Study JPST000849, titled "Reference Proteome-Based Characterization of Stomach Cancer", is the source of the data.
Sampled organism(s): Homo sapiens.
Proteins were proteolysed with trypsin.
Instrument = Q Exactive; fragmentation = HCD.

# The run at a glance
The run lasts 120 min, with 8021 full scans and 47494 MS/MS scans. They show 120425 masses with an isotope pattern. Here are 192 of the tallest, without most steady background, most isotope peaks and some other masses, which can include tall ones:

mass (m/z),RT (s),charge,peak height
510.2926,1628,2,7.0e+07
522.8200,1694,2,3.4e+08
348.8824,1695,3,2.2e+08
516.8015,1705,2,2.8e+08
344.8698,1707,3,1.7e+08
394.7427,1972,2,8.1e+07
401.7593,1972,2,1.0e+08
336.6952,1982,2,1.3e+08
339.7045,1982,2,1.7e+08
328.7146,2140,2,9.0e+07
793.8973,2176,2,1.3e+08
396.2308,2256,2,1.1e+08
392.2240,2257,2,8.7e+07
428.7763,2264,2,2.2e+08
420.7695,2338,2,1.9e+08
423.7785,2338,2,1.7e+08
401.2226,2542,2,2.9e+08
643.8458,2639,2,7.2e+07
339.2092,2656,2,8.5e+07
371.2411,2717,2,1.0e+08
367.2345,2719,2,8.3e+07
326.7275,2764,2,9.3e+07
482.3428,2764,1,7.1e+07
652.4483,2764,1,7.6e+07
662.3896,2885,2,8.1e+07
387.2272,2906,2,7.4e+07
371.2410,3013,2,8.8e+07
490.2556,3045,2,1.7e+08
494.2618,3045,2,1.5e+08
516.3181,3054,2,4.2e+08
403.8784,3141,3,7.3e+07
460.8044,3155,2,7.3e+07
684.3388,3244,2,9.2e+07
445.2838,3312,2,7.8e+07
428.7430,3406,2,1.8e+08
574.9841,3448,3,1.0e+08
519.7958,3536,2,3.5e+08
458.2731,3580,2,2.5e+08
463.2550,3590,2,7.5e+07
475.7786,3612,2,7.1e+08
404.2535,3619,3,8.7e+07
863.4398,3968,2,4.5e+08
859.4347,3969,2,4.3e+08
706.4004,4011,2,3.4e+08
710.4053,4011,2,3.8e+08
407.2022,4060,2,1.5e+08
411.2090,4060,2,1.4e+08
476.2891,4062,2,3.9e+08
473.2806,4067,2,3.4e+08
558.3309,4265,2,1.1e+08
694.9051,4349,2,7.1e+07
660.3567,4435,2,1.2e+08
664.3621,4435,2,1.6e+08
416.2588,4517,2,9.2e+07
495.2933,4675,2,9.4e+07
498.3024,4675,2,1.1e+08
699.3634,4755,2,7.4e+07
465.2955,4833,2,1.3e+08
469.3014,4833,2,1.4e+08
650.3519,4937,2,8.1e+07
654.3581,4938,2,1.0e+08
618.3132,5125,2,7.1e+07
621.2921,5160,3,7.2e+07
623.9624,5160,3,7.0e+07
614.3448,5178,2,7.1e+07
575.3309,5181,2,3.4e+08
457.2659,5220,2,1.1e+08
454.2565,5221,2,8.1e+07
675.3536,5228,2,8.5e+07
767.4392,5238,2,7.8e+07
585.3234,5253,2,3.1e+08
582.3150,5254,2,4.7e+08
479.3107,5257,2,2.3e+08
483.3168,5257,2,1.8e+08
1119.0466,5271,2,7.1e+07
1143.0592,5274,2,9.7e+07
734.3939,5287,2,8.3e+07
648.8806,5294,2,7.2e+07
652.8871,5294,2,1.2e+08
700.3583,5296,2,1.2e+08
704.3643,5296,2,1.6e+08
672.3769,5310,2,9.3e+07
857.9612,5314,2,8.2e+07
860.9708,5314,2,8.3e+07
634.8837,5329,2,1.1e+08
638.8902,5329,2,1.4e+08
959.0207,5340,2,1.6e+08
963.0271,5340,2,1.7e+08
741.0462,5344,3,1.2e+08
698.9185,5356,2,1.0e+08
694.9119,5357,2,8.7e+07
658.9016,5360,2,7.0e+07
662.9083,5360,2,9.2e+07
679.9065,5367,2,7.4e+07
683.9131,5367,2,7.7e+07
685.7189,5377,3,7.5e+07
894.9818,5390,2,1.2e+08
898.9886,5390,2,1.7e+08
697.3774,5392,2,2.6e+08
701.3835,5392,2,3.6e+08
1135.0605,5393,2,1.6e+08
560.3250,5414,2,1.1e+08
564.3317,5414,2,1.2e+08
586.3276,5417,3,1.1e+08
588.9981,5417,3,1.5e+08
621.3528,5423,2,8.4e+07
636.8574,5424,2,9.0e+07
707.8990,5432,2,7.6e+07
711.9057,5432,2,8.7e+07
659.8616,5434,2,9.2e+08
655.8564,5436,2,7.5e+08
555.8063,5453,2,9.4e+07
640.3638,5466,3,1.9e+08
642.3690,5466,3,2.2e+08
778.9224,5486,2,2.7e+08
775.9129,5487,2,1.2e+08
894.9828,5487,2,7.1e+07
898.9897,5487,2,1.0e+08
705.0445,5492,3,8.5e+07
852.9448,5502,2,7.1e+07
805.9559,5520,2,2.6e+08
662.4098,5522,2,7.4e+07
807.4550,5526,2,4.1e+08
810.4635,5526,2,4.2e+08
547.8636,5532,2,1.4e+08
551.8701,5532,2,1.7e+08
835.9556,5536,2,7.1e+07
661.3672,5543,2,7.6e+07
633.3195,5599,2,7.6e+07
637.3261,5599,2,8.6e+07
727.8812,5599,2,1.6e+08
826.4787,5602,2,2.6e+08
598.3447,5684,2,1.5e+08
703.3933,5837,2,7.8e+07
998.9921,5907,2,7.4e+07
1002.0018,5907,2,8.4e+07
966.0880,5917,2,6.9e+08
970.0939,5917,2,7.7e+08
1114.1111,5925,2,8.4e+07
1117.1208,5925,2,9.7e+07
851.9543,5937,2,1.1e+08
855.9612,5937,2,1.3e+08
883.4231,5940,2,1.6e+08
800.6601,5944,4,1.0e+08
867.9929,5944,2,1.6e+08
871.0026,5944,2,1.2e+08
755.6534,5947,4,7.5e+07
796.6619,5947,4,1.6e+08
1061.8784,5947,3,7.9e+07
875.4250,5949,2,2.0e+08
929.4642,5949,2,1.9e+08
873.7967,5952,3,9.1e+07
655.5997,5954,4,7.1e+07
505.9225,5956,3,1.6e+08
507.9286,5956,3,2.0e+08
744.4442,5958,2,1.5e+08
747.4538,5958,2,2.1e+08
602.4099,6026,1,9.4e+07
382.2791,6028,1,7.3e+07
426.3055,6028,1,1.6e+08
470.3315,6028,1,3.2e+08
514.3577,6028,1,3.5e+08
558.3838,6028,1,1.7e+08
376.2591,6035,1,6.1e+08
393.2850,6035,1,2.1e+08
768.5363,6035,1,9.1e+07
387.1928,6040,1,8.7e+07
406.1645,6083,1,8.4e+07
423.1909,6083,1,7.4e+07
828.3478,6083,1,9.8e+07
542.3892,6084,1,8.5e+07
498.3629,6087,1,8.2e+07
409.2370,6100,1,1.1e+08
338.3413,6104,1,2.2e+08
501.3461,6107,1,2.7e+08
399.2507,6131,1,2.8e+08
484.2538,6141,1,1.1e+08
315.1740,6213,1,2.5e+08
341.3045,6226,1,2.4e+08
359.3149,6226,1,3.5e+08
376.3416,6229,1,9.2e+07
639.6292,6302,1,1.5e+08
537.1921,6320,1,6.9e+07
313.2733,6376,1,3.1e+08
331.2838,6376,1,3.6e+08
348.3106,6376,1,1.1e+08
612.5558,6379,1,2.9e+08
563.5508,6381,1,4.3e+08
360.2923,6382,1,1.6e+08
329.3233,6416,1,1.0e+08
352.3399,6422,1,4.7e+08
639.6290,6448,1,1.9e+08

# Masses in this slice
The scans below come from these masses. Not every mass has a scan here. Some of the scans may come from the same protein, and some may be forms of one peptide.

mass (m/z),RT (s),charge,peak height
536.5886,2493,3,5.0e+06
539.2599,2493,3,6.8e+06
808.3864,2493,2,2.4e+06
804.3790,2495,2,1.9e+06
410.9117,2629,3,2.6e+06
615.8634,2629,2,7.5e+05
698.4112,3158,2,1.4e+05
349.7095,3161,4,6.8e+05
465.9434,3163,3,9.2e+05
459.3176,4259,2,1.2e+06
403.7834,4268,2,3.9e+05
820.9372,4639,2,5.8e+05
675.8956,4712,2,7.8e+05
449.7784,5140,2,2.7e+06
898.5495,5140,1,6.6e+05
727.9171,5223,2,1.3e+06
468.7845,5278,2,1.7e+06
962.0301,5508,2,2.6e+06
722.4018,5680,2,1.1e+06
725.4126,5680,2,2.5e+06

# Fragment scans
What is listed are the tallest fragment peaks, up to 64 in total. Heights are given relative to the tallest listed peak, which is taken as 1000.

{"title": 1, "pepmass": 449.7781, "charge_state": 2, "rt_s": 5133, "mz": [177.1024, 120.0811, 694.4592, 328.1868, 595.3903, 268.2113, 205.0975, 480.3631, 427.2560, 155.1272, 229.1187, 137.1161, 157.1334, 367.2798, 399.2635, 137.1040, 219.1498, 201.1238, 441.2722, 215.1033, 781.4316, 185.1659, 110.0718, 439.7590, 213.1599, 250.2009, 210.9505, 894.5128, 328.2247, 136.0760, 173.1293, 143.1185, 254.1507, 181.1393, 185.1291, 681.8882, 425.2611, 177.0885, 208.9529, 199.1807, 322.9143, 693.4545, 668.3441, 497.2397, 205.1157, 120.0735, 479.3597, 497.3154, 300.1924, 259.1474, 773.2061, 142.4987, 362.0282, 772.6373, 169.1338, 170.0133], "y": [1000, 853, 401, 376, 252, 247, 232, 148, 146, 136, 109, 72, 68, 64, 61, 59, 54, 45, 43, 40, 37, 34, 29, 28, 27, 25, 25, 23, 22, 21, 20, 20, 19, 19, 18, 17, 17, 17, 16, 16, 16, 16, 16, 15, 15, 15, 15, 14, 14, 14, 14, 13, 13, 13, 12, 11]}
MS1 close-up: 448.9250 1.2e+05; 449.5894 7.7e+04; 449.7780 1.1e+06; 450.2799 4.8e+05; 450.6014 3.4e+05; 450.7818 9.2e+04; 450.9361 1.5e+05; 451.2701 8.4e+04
Interpretation: GFVDLVIK(+8), 99%
Protein: NADH-cytochrome b5 reductase 3 (CYB5R3, P00387)
Peak assignments: 155.1272 y1 | 268.2113 y2 | 367.2798 y3 | 480.3631 y4 | 595.3903 y5 | 694.4592 y6 | 205.0975 b2 | 137.1161 y1-H2O | 250.2009 y2-H2O | 177.1024 a2 | 185.1659 internal LV-CO | 201.1238 internal DL-CO | 213.1599 internal LV | 215.1033 internal VD | 229.1187 internal DL | 328.1868 internal VDL | 427.2560 internal VDLV | 441.2722 internal DLVI | 120.0811 F immonium

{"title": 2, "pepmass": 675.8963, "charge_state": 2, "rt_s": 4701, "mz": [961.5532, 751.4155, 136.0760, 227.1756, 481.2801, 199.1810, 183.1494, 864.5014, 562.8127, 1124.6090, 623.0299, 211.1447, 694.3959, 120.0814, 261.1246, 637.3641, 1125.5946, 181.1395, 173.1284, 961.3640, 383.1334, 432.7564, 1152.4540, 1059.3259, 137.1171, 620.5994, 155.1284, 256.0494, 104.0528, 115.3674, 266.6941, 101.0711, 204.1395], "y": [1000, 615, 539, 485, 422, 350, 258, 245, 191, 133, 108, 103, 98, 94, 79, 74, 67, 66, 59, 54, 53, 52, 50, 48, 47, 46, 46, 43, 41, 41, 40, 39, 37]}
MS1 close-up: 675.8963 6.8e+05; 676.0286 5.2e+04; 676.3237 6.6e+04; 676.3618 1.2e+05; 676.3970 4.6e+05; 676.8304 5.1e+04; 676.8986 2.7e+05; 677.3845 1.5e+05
Interpretation: LLYPLGGQTNLR(+6), 99%
Protein: Nucleoporin NUP188 (NUP188, Q5SRE5)
Peak assignments: 181.1395 y1 | 694.3959 y6 | 751.4155 y7 | 864.5014 y8 | 432.7564 y8²⁺ | 961.5532 y9 | 481.2801 y9²⁺ | 1124.6090 y10 | 562.8127 y10²⁺ | 227.1756 b2 | 199.1810 a2 | 183.1494 internal PL-CO | 211.1447 internal PL | 261.1246 internal YP | 101.0711 Q immonium | 136.0760 Y immonium

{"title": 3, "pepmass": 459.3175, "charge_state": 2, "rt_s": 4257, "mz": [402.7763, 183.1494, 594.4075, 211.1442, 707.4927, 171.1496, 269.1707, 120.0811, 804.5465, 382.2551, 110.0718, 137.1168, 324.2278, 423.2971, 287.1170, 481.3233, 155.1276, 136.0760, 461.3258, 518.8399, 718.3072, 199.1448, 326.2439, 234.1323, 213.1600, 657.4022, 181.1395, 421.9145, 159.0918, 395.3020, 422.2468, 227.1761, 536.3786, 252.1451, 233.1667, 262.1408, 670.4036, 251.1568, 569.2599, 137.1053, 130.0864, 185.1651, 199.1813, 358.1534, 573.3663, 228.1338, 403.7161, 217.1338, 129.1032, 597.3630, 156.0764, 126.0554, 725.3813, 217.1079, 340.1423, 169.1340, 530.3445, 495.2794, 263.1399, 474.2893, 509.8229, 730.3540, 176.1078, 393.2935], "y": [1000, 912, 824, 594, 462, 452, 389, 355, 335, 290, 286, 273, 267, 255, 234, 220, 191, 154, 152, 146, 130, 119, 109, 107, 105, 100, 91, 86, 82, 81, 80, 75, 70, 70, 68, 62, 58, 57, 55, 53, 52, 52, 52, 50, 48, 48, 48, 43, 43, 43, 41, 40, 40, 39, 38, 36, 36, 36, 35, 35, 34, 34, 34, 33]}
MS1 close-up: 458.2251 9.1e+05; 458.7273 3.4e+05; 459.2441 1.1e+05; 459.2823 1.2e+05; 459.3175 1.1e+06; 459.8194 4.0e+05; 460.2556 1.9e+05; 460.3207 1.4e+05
Interpretation: IPILVINK(+8), 99%
Protein: STEAP1 protein (STEAP1, Q9UHE8) (or a close relative)
Peak assignments: 155.1276 y1 | 269.1707 y2 | 382.2551 y3 | 481.3233 y4 | 594.4075 y5 | 707.4927 y6 | 804.5465 y7 | 402.7763 y7²⁺ | 211.1442 b2 | 324.2278 b3 | 536.3786 b5 | 137.1168 y1-H2O | 252.1451 y2-NH3 | 183.1494 a2 | 185.1651 internal LV-CO | 199.1813 internal IL-CO | 213.1600 internal LV | 227.1761 internal IL | 228.1338 internal IN | 326.2439 internal ILV | 423.2971 internal PILV

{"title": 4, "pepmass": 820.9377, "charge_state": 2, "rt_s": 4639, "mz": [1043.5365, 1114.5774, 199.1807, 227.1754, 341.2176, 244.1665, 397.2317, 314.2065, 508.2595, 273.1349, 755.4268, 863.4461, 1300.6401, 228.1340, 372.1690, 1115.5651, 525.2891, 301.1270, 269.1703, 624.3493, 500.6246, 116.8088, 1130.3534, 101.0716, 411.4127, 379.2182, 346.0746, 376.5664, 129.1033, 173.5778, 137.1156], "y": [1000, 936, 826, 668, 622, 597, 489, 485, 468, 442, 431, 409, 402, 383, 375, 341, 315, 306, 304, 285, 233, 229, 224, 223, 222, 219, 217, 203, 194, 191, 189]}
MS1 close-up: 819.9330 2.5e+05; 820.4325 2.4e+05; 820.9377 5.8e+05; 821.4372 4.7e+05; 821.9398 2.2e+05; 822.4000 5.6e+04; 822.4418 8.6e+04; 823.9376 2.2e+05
Interpretation: LLNWAYQQVQQNK(+8), 99%
Protein: STEAP1 protein (STEAP1, Q9UHE8) (or a close relative)
Peak assignments: 269.1703 y2 | 397.2317 y3 | 525.2891 y4 | 624.3493 y5 | 1043.5365 y8 | 1114.5774 y9 | 1300.6401 y10 | 227.1754 b2 | 341.2176 b3 | 137.1156 y1-H2O | 379.2182 y3-H2O | 508.2595 y4-NH3 | 863.4461 y7-NH3 | 199.1807 a2 | 228.1340 internal LN | 273.1349 internal NW-CO | 301.1270 internal NW | 372.1690 internal NWA | 101.0716 Q immonium

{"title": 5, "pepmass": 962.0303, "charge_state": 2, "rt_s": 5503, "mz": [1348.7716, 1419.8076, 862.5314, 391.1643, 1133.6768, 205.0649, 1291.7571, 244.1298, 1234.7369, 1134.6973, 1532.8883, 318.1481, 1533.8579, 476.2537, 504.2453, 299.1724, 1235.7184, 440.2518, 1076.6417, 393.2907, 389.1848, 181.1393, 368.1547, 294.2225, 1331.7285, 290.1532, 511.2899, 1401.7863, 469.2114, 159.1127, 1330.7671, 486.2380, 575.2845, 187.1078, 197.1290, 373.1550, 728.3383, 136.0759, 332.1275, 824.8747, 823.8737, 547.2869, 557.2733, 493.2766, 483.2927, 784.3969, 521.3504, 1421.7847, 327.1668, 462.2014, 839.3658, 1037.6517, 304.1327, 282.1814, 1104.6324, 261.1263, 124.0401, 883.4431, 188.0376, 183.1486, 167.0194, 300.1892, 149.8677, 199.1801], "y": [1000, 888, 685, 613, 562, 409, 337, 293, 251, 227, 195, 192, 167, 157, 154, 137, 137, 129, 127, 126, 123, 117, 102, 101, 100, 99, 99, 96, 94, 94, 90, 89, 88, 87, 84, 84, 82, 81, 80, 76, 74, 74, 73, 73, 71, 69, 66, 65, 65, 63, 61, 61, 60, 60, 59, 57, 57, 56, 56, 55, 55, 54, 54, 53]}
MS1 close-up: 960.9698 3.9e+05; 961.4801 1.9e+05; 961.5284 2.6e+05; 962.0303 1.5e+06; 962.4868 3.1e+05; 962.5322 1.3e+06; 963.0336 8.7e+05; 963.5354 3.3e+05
Interpretation: SVGM(ox)IAGGTGITPMLQVIR(+6), 99%
Protein: NADH-cytochrome b5 reductase 3 (CYB5R3, P00387)
Peak assignments: 181.1393 y1 | 294.2225 y2 | 393.2907 y3 | 521.3504 y4 | 862.5314 y7 | 1133.6768 y10 | 1234.7369 y11 | 1291.7571 y12 | 1348.7716 y13 | 1419.8076 y14 | 1532.8883 y15 | 187.1078 b2 | 244.1298 b3 | 391.1643 b4 | 504.2453 b5 | 575.2845 b6 | 1330.7671 y13-H2O | 1401.7863 y14-H2O | 327.1668 b4-CH4SO | 373.1550 b4-H2O | 440.2518 b5-CH4SO | 486.2380 b5-H2O | 511.2899 b6-CH4SO | 557.2733 b6-H2O | 159.1127 a2 | 476.2537 a5 | 547.2869 a6 | 205.0649 internal GM(ox) | 261.1263 internal M(ox)I | 299.1724 internal IAGG | 304.1327 internal VGM(ox) | 318.1481 internal GM(ox)I | 389.1848 internal GM(ox)IA

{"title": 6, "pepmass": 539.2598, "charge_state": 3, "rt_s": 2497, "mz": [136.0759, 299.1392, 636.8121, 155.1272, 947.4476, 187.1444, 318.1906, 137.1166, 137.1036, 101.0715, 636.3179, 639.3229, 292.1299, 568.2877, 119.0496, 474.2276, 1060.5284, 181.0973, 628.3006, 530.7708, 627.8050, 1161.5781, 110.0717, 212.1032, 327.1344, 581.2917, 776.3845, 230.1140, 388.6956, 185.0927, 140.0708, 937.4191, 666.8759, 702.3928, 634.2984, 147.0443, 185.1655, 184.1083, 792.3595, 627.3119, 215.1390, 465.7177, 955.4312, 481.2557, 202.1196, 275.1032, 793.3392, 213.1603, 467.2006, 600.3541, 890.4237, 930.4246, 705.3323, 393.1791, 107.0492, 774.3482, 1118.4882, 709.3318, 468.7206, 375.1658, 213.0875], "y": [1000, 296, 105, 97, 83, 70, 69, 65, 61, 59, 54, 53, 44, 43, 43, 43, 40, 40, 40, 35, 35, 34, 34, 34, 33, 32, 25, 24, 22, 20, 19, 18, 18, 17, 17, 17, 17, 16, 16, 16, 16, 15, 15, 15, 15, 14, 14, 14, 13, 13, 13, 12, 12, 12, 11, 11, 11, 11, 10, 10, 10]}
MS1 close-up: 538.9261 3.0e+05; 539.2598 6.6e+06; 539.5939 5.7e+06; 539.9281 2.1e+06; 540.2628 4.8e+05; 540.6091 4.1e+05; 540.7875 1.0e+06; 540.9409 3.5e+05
Interpretation: YYQTIGNHASYYK(+8), 99%
Protein: 26S proteasome non-ATPase regulatory subunit 13 (PSMD13, Q9UNM6)
Peak assignments: 155.1272 y1 | 318.1906 y2 | 481.2557 y3 | 568.2877 y4 | 639.3229 y5 | 776.3845 y6 | 388.6956 y6²⁺ | 890.4237 y7 | 947.4476 y8 | 474.2276 y8²⁺ | 1060.5284 y9 | 530.7708 y9²⁺ | 1161.5781 y10 | 581.2917 y10²⁺ | 327.1344 b2 | 137.1166 y1-H2O | 930.4246 y8-NH3 | 465.7177 y8-NH3²⁺ | 636.3179 y11-H2O²⁺ | 636.8121 y11-NH3²⁺ | 1118.4882 b10-NH3 | 299.1392 a2 | 187.1444 internal TI-CO | 202.1196 internal QT-CO | 212.1032 internal QT-H2O | 215.1390 internal TI | 230.1140 internal QT | 292.1299 internal YQ | 375.1658 internal YQT-H2O | 393.1791 internal YQT | 101.0715 Q immonium | 110.0717 H immonium | 136.0759 Y immonium

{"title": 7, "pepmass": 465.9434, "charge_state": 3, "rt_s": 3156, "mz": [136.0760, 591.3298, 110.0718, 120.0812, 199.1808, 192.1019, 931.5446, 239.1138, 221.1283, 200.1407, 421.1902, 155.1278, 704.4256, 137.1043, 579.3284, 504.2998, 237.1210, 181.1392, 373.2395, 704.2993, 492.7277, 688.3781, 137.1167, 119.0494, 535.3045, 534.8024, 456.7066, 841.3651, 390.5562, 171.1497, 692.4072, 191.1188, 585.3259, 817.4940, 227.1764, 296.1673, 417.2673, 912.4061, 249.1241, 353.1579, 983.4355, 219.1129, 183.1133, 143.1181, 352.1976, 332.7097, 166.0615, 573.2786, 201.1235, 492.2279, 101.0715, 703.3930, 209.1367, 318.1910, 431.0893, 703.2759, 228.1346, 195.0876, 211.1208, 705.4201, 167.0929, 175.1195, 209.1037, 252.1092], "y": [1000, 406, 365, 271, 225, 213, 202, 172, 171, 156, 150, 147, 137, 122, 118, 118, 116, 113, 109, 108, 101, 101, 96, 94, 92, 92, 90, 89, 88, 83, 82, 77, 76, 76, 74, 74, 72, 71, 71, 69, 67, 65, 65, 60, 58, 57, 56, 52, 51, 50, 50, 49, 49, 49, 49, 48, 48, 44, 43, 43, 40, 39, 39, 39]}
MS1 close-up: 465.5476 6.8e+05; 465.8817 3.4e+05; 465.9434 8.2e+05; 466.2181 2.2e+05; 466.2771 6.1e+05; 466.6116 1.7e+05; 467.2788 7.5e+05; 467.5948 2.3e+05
Interpretation: LLTHNLLSSHVR(+6), 99%
Protein: Multifunctional methyltransferase subunit TRM112-like protein (TRMT112, Q9UI30)
Peak assignments: 181.1392 y1 | 417.2673 y3 | 209.1367 y3²⁺ | 504.2998 y4 | 591.3298 y5 | 296.1673 y5²⁺ | 704.4256 y6 | 817.4940 y7 | 931.5446 y8 | 534.8024 y9²⁺ | 585.3259 y10²⁺ | 390.5562 y10³⁺ | 227.1764 b2 | 579.3284 b5 | 692.4072 b6 | 199.1808 a2 | 352.1976 internal LTH | 353.1579 internal THN | 110.0718 H immonium | 535.3045 y9²⁺ 13C

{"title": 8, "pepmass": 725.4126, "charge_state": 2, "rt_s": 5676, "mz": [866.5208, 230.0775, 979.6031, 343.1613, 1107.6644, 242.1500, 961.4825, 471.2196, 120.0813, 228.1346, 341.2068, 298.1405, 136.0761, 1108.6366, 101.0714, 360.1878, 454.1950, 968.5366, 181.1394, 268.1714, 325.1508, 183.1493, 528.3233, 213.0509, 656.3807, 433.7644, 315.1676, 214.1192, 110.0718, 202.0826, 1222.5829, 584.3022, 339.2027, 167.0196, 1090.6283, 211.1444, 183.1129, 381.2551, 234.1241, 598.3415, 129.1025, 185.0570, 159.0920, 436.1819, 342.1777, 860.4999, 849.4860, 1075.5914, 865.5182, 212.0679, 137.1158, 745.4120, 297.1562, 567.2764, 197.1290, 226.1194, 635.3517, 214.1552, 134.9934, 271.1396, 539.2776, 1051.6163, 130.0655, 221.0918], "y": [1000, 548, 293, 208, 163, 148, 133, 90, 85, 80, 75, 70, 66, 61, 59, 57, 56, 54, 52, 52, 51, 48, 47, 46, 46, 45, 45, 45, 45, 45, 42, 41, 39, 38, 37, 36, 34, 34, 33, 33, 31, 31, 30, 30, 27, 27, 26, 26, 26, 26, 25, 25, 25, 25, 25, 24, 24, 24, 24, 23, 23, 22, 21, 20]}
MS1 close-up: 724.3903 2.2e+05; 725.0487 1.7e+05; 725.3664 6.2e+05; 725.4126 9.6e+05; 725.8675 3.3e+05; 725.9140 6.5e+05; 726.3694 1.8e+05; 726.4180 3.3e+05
Interpretation: DNLQLPLQFLSR(+6), 99%
Protein: NPC intracellular cholesterol transporter 1 (NPC1, O15118)
Peak assignments: 181.1394 y1 | 268.1714 y2 | 381.2551 y3 | 528.3233 y4 | 656.3807 y5 | 866.5208 y7 | 433.7644 y7²⁺ | 979.6031 y8 | 1107.6644 y9 | 230.0775 b2 | 343.1613 b3 | 471.2196 b4 | 584.3022 b5 | 849.4860 y7-NH3 | 1090.6283 y9-NH3 | 212.0679 b2-H2O | 213.0509 b2-NH3 | 325.1508 b3-H2O | 454.1950 b4-NH3 | 567.2764 b5-NH3 | 202.0826 a2 | 315.1676 a3 | 183.1493 internal LP-CO | 211.1444 internal LP | 214.1552 internal LQ-CO | 228.1346 internal NL | 242.1500 internal LQ | 339.2027 internal QLP | 101.0714 Q immonium | 120.0813 F immonium

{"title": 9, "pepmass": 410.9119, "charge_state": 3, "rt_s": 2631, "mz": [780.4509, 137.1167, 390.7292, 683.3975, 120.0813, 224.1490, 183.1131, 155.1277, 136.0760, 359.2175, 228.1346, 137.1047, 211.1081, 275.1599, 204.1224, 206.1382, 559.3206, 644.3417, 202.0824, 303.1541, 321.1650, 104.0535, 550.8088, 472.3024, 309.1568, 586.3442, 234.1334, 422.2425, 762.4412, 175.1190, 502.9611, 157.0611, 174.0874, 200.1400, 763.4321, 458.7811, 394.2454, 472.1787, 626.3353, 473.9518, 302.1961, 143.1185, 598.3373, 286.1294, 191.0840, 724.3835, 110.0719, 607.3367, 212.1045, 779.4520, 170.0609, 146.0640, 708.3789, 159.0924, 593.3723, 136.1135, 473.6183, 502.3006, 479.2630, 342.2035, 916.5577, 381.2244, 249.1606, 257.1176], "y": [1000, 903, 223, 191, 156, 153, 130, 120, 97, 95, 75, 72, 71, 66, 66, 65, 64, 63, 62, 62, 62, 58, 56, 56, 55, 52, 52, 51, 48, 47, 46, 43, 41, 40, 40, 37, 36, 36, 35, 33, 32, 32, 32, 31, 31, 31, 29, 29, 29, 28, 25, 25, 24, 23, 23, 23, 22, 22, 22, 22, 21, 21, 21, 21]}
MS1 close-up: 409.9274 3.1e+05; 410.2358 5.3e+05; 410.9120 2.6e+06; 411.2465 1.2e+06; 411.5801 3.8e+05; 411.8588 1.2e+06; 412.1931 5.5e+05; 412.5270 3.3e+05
Interpretation: LNSK(+8)PPNIGFK(+8), 99%
Protein: Developmentally-regulated GTP-binding protein 1 (DRG1, Q9Y295)
Peak assignments: 155.1277 y1 | 302.1961 y2 | 359.2175 y3 | 472.3024 y4 | 586.3442 y5 | 683.3975 y6 | 342.2035 y6²⁺ | 780.4509 y7 | 390.7292 y7²⁺ | 916.5577 y8 | 458.7811 y8²⁺ | 502.3006 y9²⁺ | 559.3206 y10²⁺ | 228.1346 b2 | 137.1167 y1-H2O | 550.8088 y10-NH3²⁺ | 211.1081 b2-NH3 | 200.1400 a2 | 174.0874 internal NS-CO | 202.0824 internal NS | 206.1382 internal SK(+8)-H2O | 212.1045 internal PN | 224.1490 internal SK(+8) | 309.1568 internal PPN | 422.2425 internal PPNI | 479.2630 internal PPNIG | 626.3353 internal PPNIGF | 120.0813 F immonium

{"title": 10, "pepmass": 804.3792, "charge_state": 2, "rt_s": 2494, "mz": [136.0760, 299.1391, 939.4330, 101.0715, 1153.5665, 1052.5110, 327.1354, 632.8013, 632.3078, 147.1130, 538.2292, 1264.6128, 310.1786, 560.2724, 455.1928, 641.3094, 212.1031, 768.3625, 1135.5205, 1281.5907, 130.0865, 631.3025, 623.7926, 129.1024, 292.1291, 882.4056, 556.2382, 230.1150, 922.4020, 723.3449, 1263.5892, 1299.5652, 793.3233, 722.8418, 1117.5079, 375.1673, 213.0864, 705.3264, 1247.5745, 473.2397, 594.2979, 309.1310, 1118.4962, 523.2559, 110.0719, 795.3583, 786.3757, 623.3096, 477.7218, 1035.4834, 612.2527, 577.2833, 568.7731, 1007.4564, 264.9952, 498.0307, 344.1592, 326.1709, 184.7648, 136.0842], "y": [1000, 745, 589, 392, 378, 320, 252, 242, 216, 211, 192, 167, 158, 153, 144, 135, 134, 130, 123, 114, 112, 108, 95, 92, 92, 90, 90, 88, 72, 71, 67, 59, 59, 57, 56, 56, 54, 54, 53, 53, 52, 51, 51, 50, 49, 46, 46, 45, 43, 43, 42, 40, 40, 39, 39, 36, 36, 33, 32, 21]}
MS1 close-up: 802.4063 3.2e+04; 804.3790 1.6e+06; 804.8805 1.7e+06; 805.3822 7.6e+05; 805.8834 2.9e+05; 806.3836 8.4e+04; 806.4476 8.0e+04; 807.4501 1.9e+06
Relative to scan 6, this peptide measures about 8.01 Da lighter. Shared peaks include that scan's b2. Shifted by that mass: scan 6's y1 to 147.1130, y2 to 310.1786, y3 to 473.2397, y4 to 560.2724, y5 to 631.3025.
Interpretation: YYQTIGNHASYYK, 99%
Protein: 26S proteasome non-ATPase regulatory subunit 13 (PSMD13, Q9UNM6)
Peak assignments: 147.1130 y1 | 310.1786 y2 | 473.2397 y3 | 560.2724 y4 | 631.3025 y5 | 768.3625 y6 | 882.4056 y7 | 939.4330 y8 | 1052.5110 y9 | 1153.5665 y10 | 577.2833 y10²⁺ | 641.3094 y11²⁺ | 722.8418 y12²⁺ | 327.1354 b2 | 455.1928 b3 | 556.2382 b4 | 1135.5205 b10 | 129.1024 y1-H2O | 130.0865 y1-NH3 | 922.4020 y8-NH3 | 1035.4834 y9-NH3 | 568.7731 y10-NH3²⁺ | 1263.5892 y11-H2O | 1264.6128 y11-NH3 | 632.3078 y11-H2O²⁺ | 632.8013 y11-NH3²⁺ | 538.2292 b4-H2O | 1117.5079 b10-H2O | 1118.4962 b10-NH3 | 299.1391 a2 | 795.3583 precursor-H2O²⁺ | 212.1031 internal QT-H2O | 230.1150 internal QT | 292.1291 internal YQ | 309.1310 internal GNH | 101.0715 Q immonium | 110.0719 H immonium | 136.0760 Y immonium | 723.3449 y12²⁺ 13C

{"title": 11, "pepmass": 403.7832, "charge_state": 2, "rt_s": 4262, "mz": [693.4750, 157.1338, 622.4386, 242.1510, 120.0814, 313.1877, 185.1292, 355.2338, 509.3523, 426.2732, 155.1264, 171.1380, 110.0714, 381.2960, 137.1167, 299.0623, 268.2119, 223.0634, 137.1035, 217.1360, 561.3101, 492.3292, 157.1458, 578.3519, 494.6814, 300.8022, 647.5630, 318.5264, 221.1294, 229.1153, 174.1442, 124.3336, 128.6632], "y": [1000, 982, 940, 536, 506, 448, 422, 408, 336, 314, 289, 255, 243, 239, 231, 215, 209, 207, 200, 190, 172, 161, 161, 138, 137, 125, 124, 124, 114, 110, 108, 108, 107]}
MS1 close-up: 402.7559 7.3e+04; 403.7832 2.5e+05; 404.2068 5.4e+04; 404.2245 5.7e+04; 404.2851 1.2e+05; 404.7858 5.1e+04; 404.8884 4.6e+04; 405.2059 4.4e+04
Interpretation: LAIQLLK(+8), 90%
Protein: Nucleoporin NUP188 (NUP188, Q5SRE5) (or a close relative)
Peak assignments: 155.1264 y1 | 268.2119 y2 | 381.2960 y3 | 509.3523 y4 | 622.4386 y5 | 693.4750 y6 | 185.1292 b2 | 426.2732 b4 | 137.1167 y1-H2O | 492.3292 y4-NH3 | 157.1338 a2 | 242.1510 internal IQ | 313.1877 internal AIQ | 355.2338 internal IQL

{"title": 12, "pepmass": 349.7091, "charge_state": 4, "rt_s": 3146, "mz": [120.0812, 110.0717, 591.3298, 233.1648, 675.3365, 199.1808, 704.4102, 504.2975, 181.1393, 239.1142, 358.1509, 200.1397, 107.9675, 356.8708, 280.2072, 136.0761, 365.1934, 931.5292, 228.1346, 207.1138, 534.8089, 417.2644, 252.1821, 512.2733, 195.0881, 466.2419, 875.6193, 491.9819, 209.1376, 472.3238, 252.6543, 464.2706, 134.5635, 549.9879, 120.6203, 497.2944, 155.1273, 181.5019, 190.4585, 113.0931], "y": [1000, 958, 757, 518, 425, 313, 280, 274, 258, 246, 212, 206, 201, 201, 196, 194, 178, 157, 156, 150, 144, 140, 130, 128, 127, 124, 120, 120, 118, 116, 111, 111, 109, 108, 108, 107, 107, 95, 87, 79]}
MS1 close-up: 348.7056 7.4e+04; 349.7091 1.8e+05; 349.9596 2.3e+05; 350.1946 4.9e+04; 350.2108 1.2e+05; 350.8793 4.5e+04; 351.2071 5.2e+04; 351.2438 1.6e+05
Same neutral mass as scan 7, at another charge and at about the same time. Shared peaks include scan 7's y1, y3, y3²⁺, y4, y5, y6, y8 and y9²⁺.
Interpretation: LLTHNLLSSHVR(+6), 99%
Protein: Multifunctional methyltransferase subunit TRM112-like protein (TRMT112, Q9UI30)
Peak assignments: 181.1393 y1 | 280.2072 y2 | 417.2644 y3 | 209.1376 y3²⁺ | 504.2975 y4 | 252.6543 y4²⁺ | 591.3298 y5 | 704.4102 y6 | 931.5292 y8 | 534.8089 y9²⁺ | 356.8708 y9³⁺ | 199.1808 a2 | 200.1397 internal NL-CO | 228.1346 internal NL | 239.1142 internal TH | 365.1934 internal HNL | 466.2419 internal LTHN | 110.0717 H immonium

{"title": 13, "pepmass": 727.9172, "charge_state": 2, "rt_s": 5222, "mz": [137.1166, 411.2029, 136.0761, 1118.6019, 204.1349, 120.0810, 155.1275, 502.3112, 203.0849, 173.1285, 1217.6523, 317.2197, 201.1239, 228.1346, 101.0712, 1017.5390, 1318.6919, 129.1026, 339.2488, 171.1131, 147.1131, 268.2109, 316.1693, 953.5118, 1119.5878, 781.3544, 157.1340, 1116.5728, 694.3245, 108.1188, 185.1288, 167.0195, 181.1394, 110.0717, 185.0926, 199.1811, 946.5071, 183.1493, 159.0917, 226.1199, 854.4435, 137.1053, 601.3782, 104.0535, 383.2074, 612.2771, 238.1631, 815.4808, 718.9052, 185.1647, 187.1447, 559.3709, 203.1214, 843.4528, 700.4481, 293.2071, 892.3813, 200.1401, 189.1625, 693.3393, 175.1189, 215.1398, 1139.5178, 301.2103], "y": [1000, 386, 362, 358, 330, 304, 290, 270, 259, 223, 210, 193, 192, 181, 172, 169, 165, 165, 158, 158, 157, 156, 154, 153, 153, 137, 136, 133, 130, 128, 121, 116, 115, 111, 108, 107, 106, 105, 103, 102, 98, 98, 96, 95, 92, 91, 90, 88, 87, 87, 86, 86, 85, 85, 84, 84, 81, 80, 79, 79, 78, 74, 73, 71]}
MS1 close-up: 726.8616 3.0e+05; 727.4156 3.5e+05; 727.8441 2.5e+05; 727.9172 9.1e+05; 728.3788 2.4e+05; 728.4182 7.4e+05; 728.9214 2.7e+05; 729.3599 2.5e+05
Interpretation: K(+8)TVTAMDVVYALK(+8), 99%
Protein: Histone H4 (H4C1, P62805)
Peak assignments: 155.1275 y1 | 268.2109 y2 | 339.2488 y3 | 502.3112 y4 | 601.3782 y5 | 700.4481 y6 | 815.4808 y7 | 946.5071 y8 | 1017.5390 y9 | 1118.6019 y10 | 1217.6523 y11 | 1318.6919 y12 | 238.1631 b2 | 854.4435 b8 | 953.5118 b9 | 1116.5728 b10 | 137.1166 y1-H2O | 718.9052 precursor-H2O²⁺ | 104.0535 M immonium | 136.0761 Y immonium

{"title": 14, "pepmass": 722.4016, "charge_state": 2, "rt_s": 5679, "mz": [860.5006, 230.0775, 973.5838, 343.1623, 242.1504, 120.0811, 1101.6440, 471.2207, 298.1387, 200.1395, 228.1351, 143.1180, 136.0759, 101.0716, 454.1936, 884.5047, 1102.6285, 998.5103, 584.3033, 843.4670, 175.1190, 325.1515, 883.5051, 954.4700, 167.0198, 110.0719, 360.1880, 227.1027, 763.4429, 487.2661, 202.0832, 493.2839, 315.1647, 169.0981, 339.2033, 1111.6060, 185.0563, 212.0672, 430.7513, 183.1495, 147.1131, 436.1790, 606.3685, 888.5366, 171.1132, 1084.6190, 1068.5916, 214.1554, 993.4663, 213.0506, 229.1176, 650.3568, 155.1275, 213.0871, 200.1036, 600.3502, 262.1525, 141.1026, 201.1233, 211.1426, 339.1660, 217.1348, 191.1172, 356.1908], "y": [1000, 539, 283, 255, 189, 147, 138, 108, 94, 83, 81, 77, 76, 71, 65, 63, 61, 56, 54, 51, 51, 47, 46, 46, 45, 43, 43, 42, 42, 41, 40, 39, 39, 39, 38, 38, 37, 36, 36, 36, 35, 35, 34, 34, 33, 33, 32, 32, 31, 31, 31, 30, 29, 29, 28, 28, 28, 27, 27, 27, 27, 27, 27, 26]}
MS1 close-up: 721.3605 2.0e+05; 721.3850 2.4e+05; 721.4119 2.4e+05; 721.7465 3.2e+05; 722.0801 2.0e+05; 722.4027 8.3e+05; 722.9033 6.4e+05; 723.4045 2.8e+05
Relative to scan 8, this peptide measures about 6.02 Da lighter. The peaks in common include scan 8's b2, b3, b4 and b5. Shifted by that mass, divided by the ion's charge: scan 8's y1 to 175.1190, y2 to 262.1525, y5 to 650.3568, y7 to 860.5006, y7²⁺ to 430.7513.
Interpretation: DNLQLPLQFLSR, 99%
Protein: NPC intracellular cholesterol transporter 1 (NPC1, O15118)
Peak assignments: 175.1190 y1 | 262.1525 y2 | 650.3568 y5 | 763.4429 y6 | 860.5006 y7 | 430.7513 y7²⁺ | 973.5838 y8 | 1101.6440 y9 | 230.0775 b2 | 343.1623 b3 | 471.2207 b4 | 584.3033 b5 | 843.4670 y7-NH3 | 1084.6190 y9-NH3 | 212.0672 b2-H2O | 213.0506 b2-NH3 | 325.1515 b3-H2O | 454.1936 b4-NH3 | 202.0832 a2 | 315.1647 a3 | 183.1495 internal LP-CO | 200.1395 internal NL-CO | 201.1233 internal LS | 211.1426 internal LP | 214.1554 internal LQ-CO | 228.1351 internal NL | 242.1504 internal LQ | 339.2033 internal QLP | 356.1908 internal NLQ | 101.0716 Q immonium | 120.0811 F immonium

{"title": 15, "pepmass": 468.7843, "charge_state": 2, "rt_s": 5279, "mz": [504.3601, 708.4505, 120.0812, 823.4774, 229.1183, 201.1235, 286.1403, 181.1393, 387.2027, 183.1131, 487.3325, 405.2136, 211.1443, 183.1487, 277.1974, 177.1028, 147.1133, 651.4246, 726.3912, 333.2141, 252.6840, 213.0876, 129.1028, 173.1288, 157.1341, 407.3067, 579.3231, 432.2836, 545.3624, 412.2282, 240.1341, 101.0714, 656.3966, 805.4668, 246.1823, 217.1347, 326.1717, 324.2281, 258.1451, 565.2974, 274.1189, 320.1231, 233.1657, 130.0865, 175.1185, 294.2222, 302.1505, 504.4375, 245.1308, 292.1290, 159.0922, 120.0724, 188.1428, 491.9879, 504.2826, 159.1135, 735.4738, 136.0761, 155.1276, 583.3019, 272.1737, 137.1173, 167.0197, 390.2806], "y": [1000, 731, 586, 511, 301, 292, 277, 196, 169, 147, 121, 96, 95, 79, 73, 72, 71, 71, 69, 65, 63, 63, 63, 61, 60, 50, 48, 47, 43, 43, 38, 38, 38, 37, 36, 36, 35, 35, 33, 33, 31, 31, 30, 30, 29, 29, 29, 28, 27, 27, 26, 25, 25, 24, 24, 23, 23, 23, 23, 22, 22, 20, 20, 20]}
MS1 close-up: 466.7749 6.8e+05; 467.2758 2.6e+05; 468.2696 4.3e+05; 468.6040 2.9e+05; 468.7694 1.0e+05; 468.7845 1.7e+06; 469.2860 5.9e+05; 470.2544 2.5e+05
Interpretation: LDGFPLLR(+6), 99%
Protein: U2 small nuclear ribonucleoprotein A' (SNRPA1, P09661)
Peak assignments: 181.1393 y1 | 294.2222 y2 | 407.3067 y3 | 504.3601 y4 | 252.6840 y4²⁺ | 651.4246 y5 | 708.4505 y6 | 823.4774 y7 | 229.1183 b2 | 286.1403 b3 | 277.1974 y2-NH3 | 390.2806 y3-NH3 | 487.3325 y4-NH3 | 805.4668 y7-H2O | 201.1235 a2 | 258.1451 a3 | 183.1487 internal PL-CO | 211.1443 internal PL | 217.1347 internal FP-CO | 245.1308 internal FP | 302.1505 internal GFP | 320.1231 internal DGF | 324.2281 internal PLL | 120.0812 F immonium

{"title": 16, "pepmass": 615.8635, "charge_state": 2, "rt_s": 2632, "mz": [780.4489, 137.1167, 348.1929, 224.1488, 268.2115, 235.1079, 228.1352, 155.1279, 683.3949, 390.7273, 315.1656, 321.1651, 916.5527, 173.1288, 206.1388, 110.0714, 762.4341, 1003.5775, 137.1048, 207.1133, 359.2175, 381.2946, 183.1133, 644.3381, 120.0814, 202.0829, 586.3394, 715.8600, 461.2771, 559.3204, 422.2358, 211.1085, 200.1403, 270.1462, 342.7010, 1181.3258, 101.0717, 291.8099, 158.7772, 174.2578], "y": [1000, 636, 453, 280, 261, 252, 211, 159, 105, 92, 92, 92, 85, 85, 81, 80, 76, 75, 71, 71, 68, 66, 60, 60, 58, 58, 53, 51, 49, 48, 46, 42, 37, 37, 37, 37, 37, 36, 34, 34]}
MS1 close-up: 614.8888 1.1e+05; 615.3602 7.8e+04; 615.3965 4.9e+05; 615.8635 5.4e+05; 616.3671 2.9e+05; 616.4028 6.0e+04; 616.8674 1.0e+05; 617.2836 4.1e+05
The same neutral mass as scan 9, in a different charge state and at about the same time. The peaks in common include that scan's y1, y3, y5, y6, y7, y7²⁺, y8 and y10²⁺.
Interpretation: LNSK(+8)PPNIGFK(+8), 99%
Protein: Developmentally-regulated GTP-binding protein 1 (DRG1, Q9Y295)
Peak assignments: 155.1279 y1 | 359.2175 y3 | 586.3394 y5 | 683.3949 y6 | 780.4489 y7 | 390.7273 y7²⁺ | 916.5527 y8 | 1003.5775 y9 | 559.3204 y10²⁺ | 228.1352 b2 | 315.1656 b3 | 137.1167 y1-H2O | 211.1085 b2-NH3 | 200.1403 a2 | 202.0829 internal NS | 206.1388 internal SK(+8)-H2O | 224.1488 internal SK(+8) | 422.2358 internal PPNI | 120.0814 F immonium

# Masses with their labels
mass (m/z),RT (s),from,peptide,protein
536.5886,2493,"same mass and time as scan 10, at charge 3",YYQTIGNHASYYK,PSMD13
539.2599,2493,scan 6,YYQTIGNHASYYK(+8),PSMD13
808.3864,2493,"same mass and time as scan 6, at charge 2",YYQTIGNHASYYK(+8),PSMD13
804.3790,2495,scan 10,YYQTIGNHASYYK,PSMD13
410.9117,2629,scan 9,LNSK(+8)PPNIGFK(+8),DRG1
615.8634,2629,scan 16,LNSK(+8)PPNIGFK(+8),DRG1
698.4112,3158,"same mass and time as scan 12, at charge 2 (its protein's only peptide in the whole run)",LLTHNLLSSHVR(+6),TRMT112 (rests on one peptide)
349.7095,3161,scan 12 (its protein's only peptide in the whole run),LLTHNLLSSHVR(+6),TRMT112 (rests on one peptide)
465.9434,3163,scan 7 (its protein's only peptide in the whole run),LLTHNLLSSHVR(+6),TRMT112 (rests on one peptide)
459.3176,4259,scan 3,IPILVINK(+8),STEAP1 (or a close relative)
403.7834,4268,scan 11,LAIQLLK(+8),NUP188 (or a close relative)
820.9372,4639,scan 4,LLNWAYQQVQQNK(+8),STEAP1 (or a close relative)
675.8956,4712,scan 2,LLYPLGGQTNLR(+6),NUP188
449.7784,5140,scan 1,GFVDLVIK(+8),CYB5R3
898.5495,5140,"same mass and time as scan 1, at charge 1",GFVDLVIK(+8),CYB5R3
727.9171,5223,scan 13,K(+8)TVTAMDVVYALK(+8),H4C1
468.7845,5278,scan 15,LDGFPLLR(+6),SNRPA1
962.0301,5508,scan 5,SVGM(ox)IAGGTGITPMLQVIR(+6),CYB5R3
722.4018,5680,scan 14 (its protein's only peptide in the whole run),DNLQLPLQFLSR,NPC1 (rests on one peptide)
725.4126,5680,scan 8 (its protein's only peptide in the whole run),DNLQLPLQFLSR(+6),NPC1 (rests on one peptide)

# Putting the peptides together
- Scans 1 and 5: 2 peptides of NADH-cytochrome b5 reductase 3 (CYB5R3, P00387). These scans cover residues 104-111 and 174-192 of its 301 residues.
- Scans 2 and 11: 2 peptides of Nucleoporin NUP188 (NUP188, Q5SRE5). These scans cover residues 501-512 and 870-876 of its 1749 residues. 1 of the peptides could also come from a close relative.
- Scans 3 and 4: 2 peptides of STEAP1 protein (STEAP1, Q9UHE8). These scans cover residues 109-116 and 192-204 of its 339 residues. Each could also come from a close relative.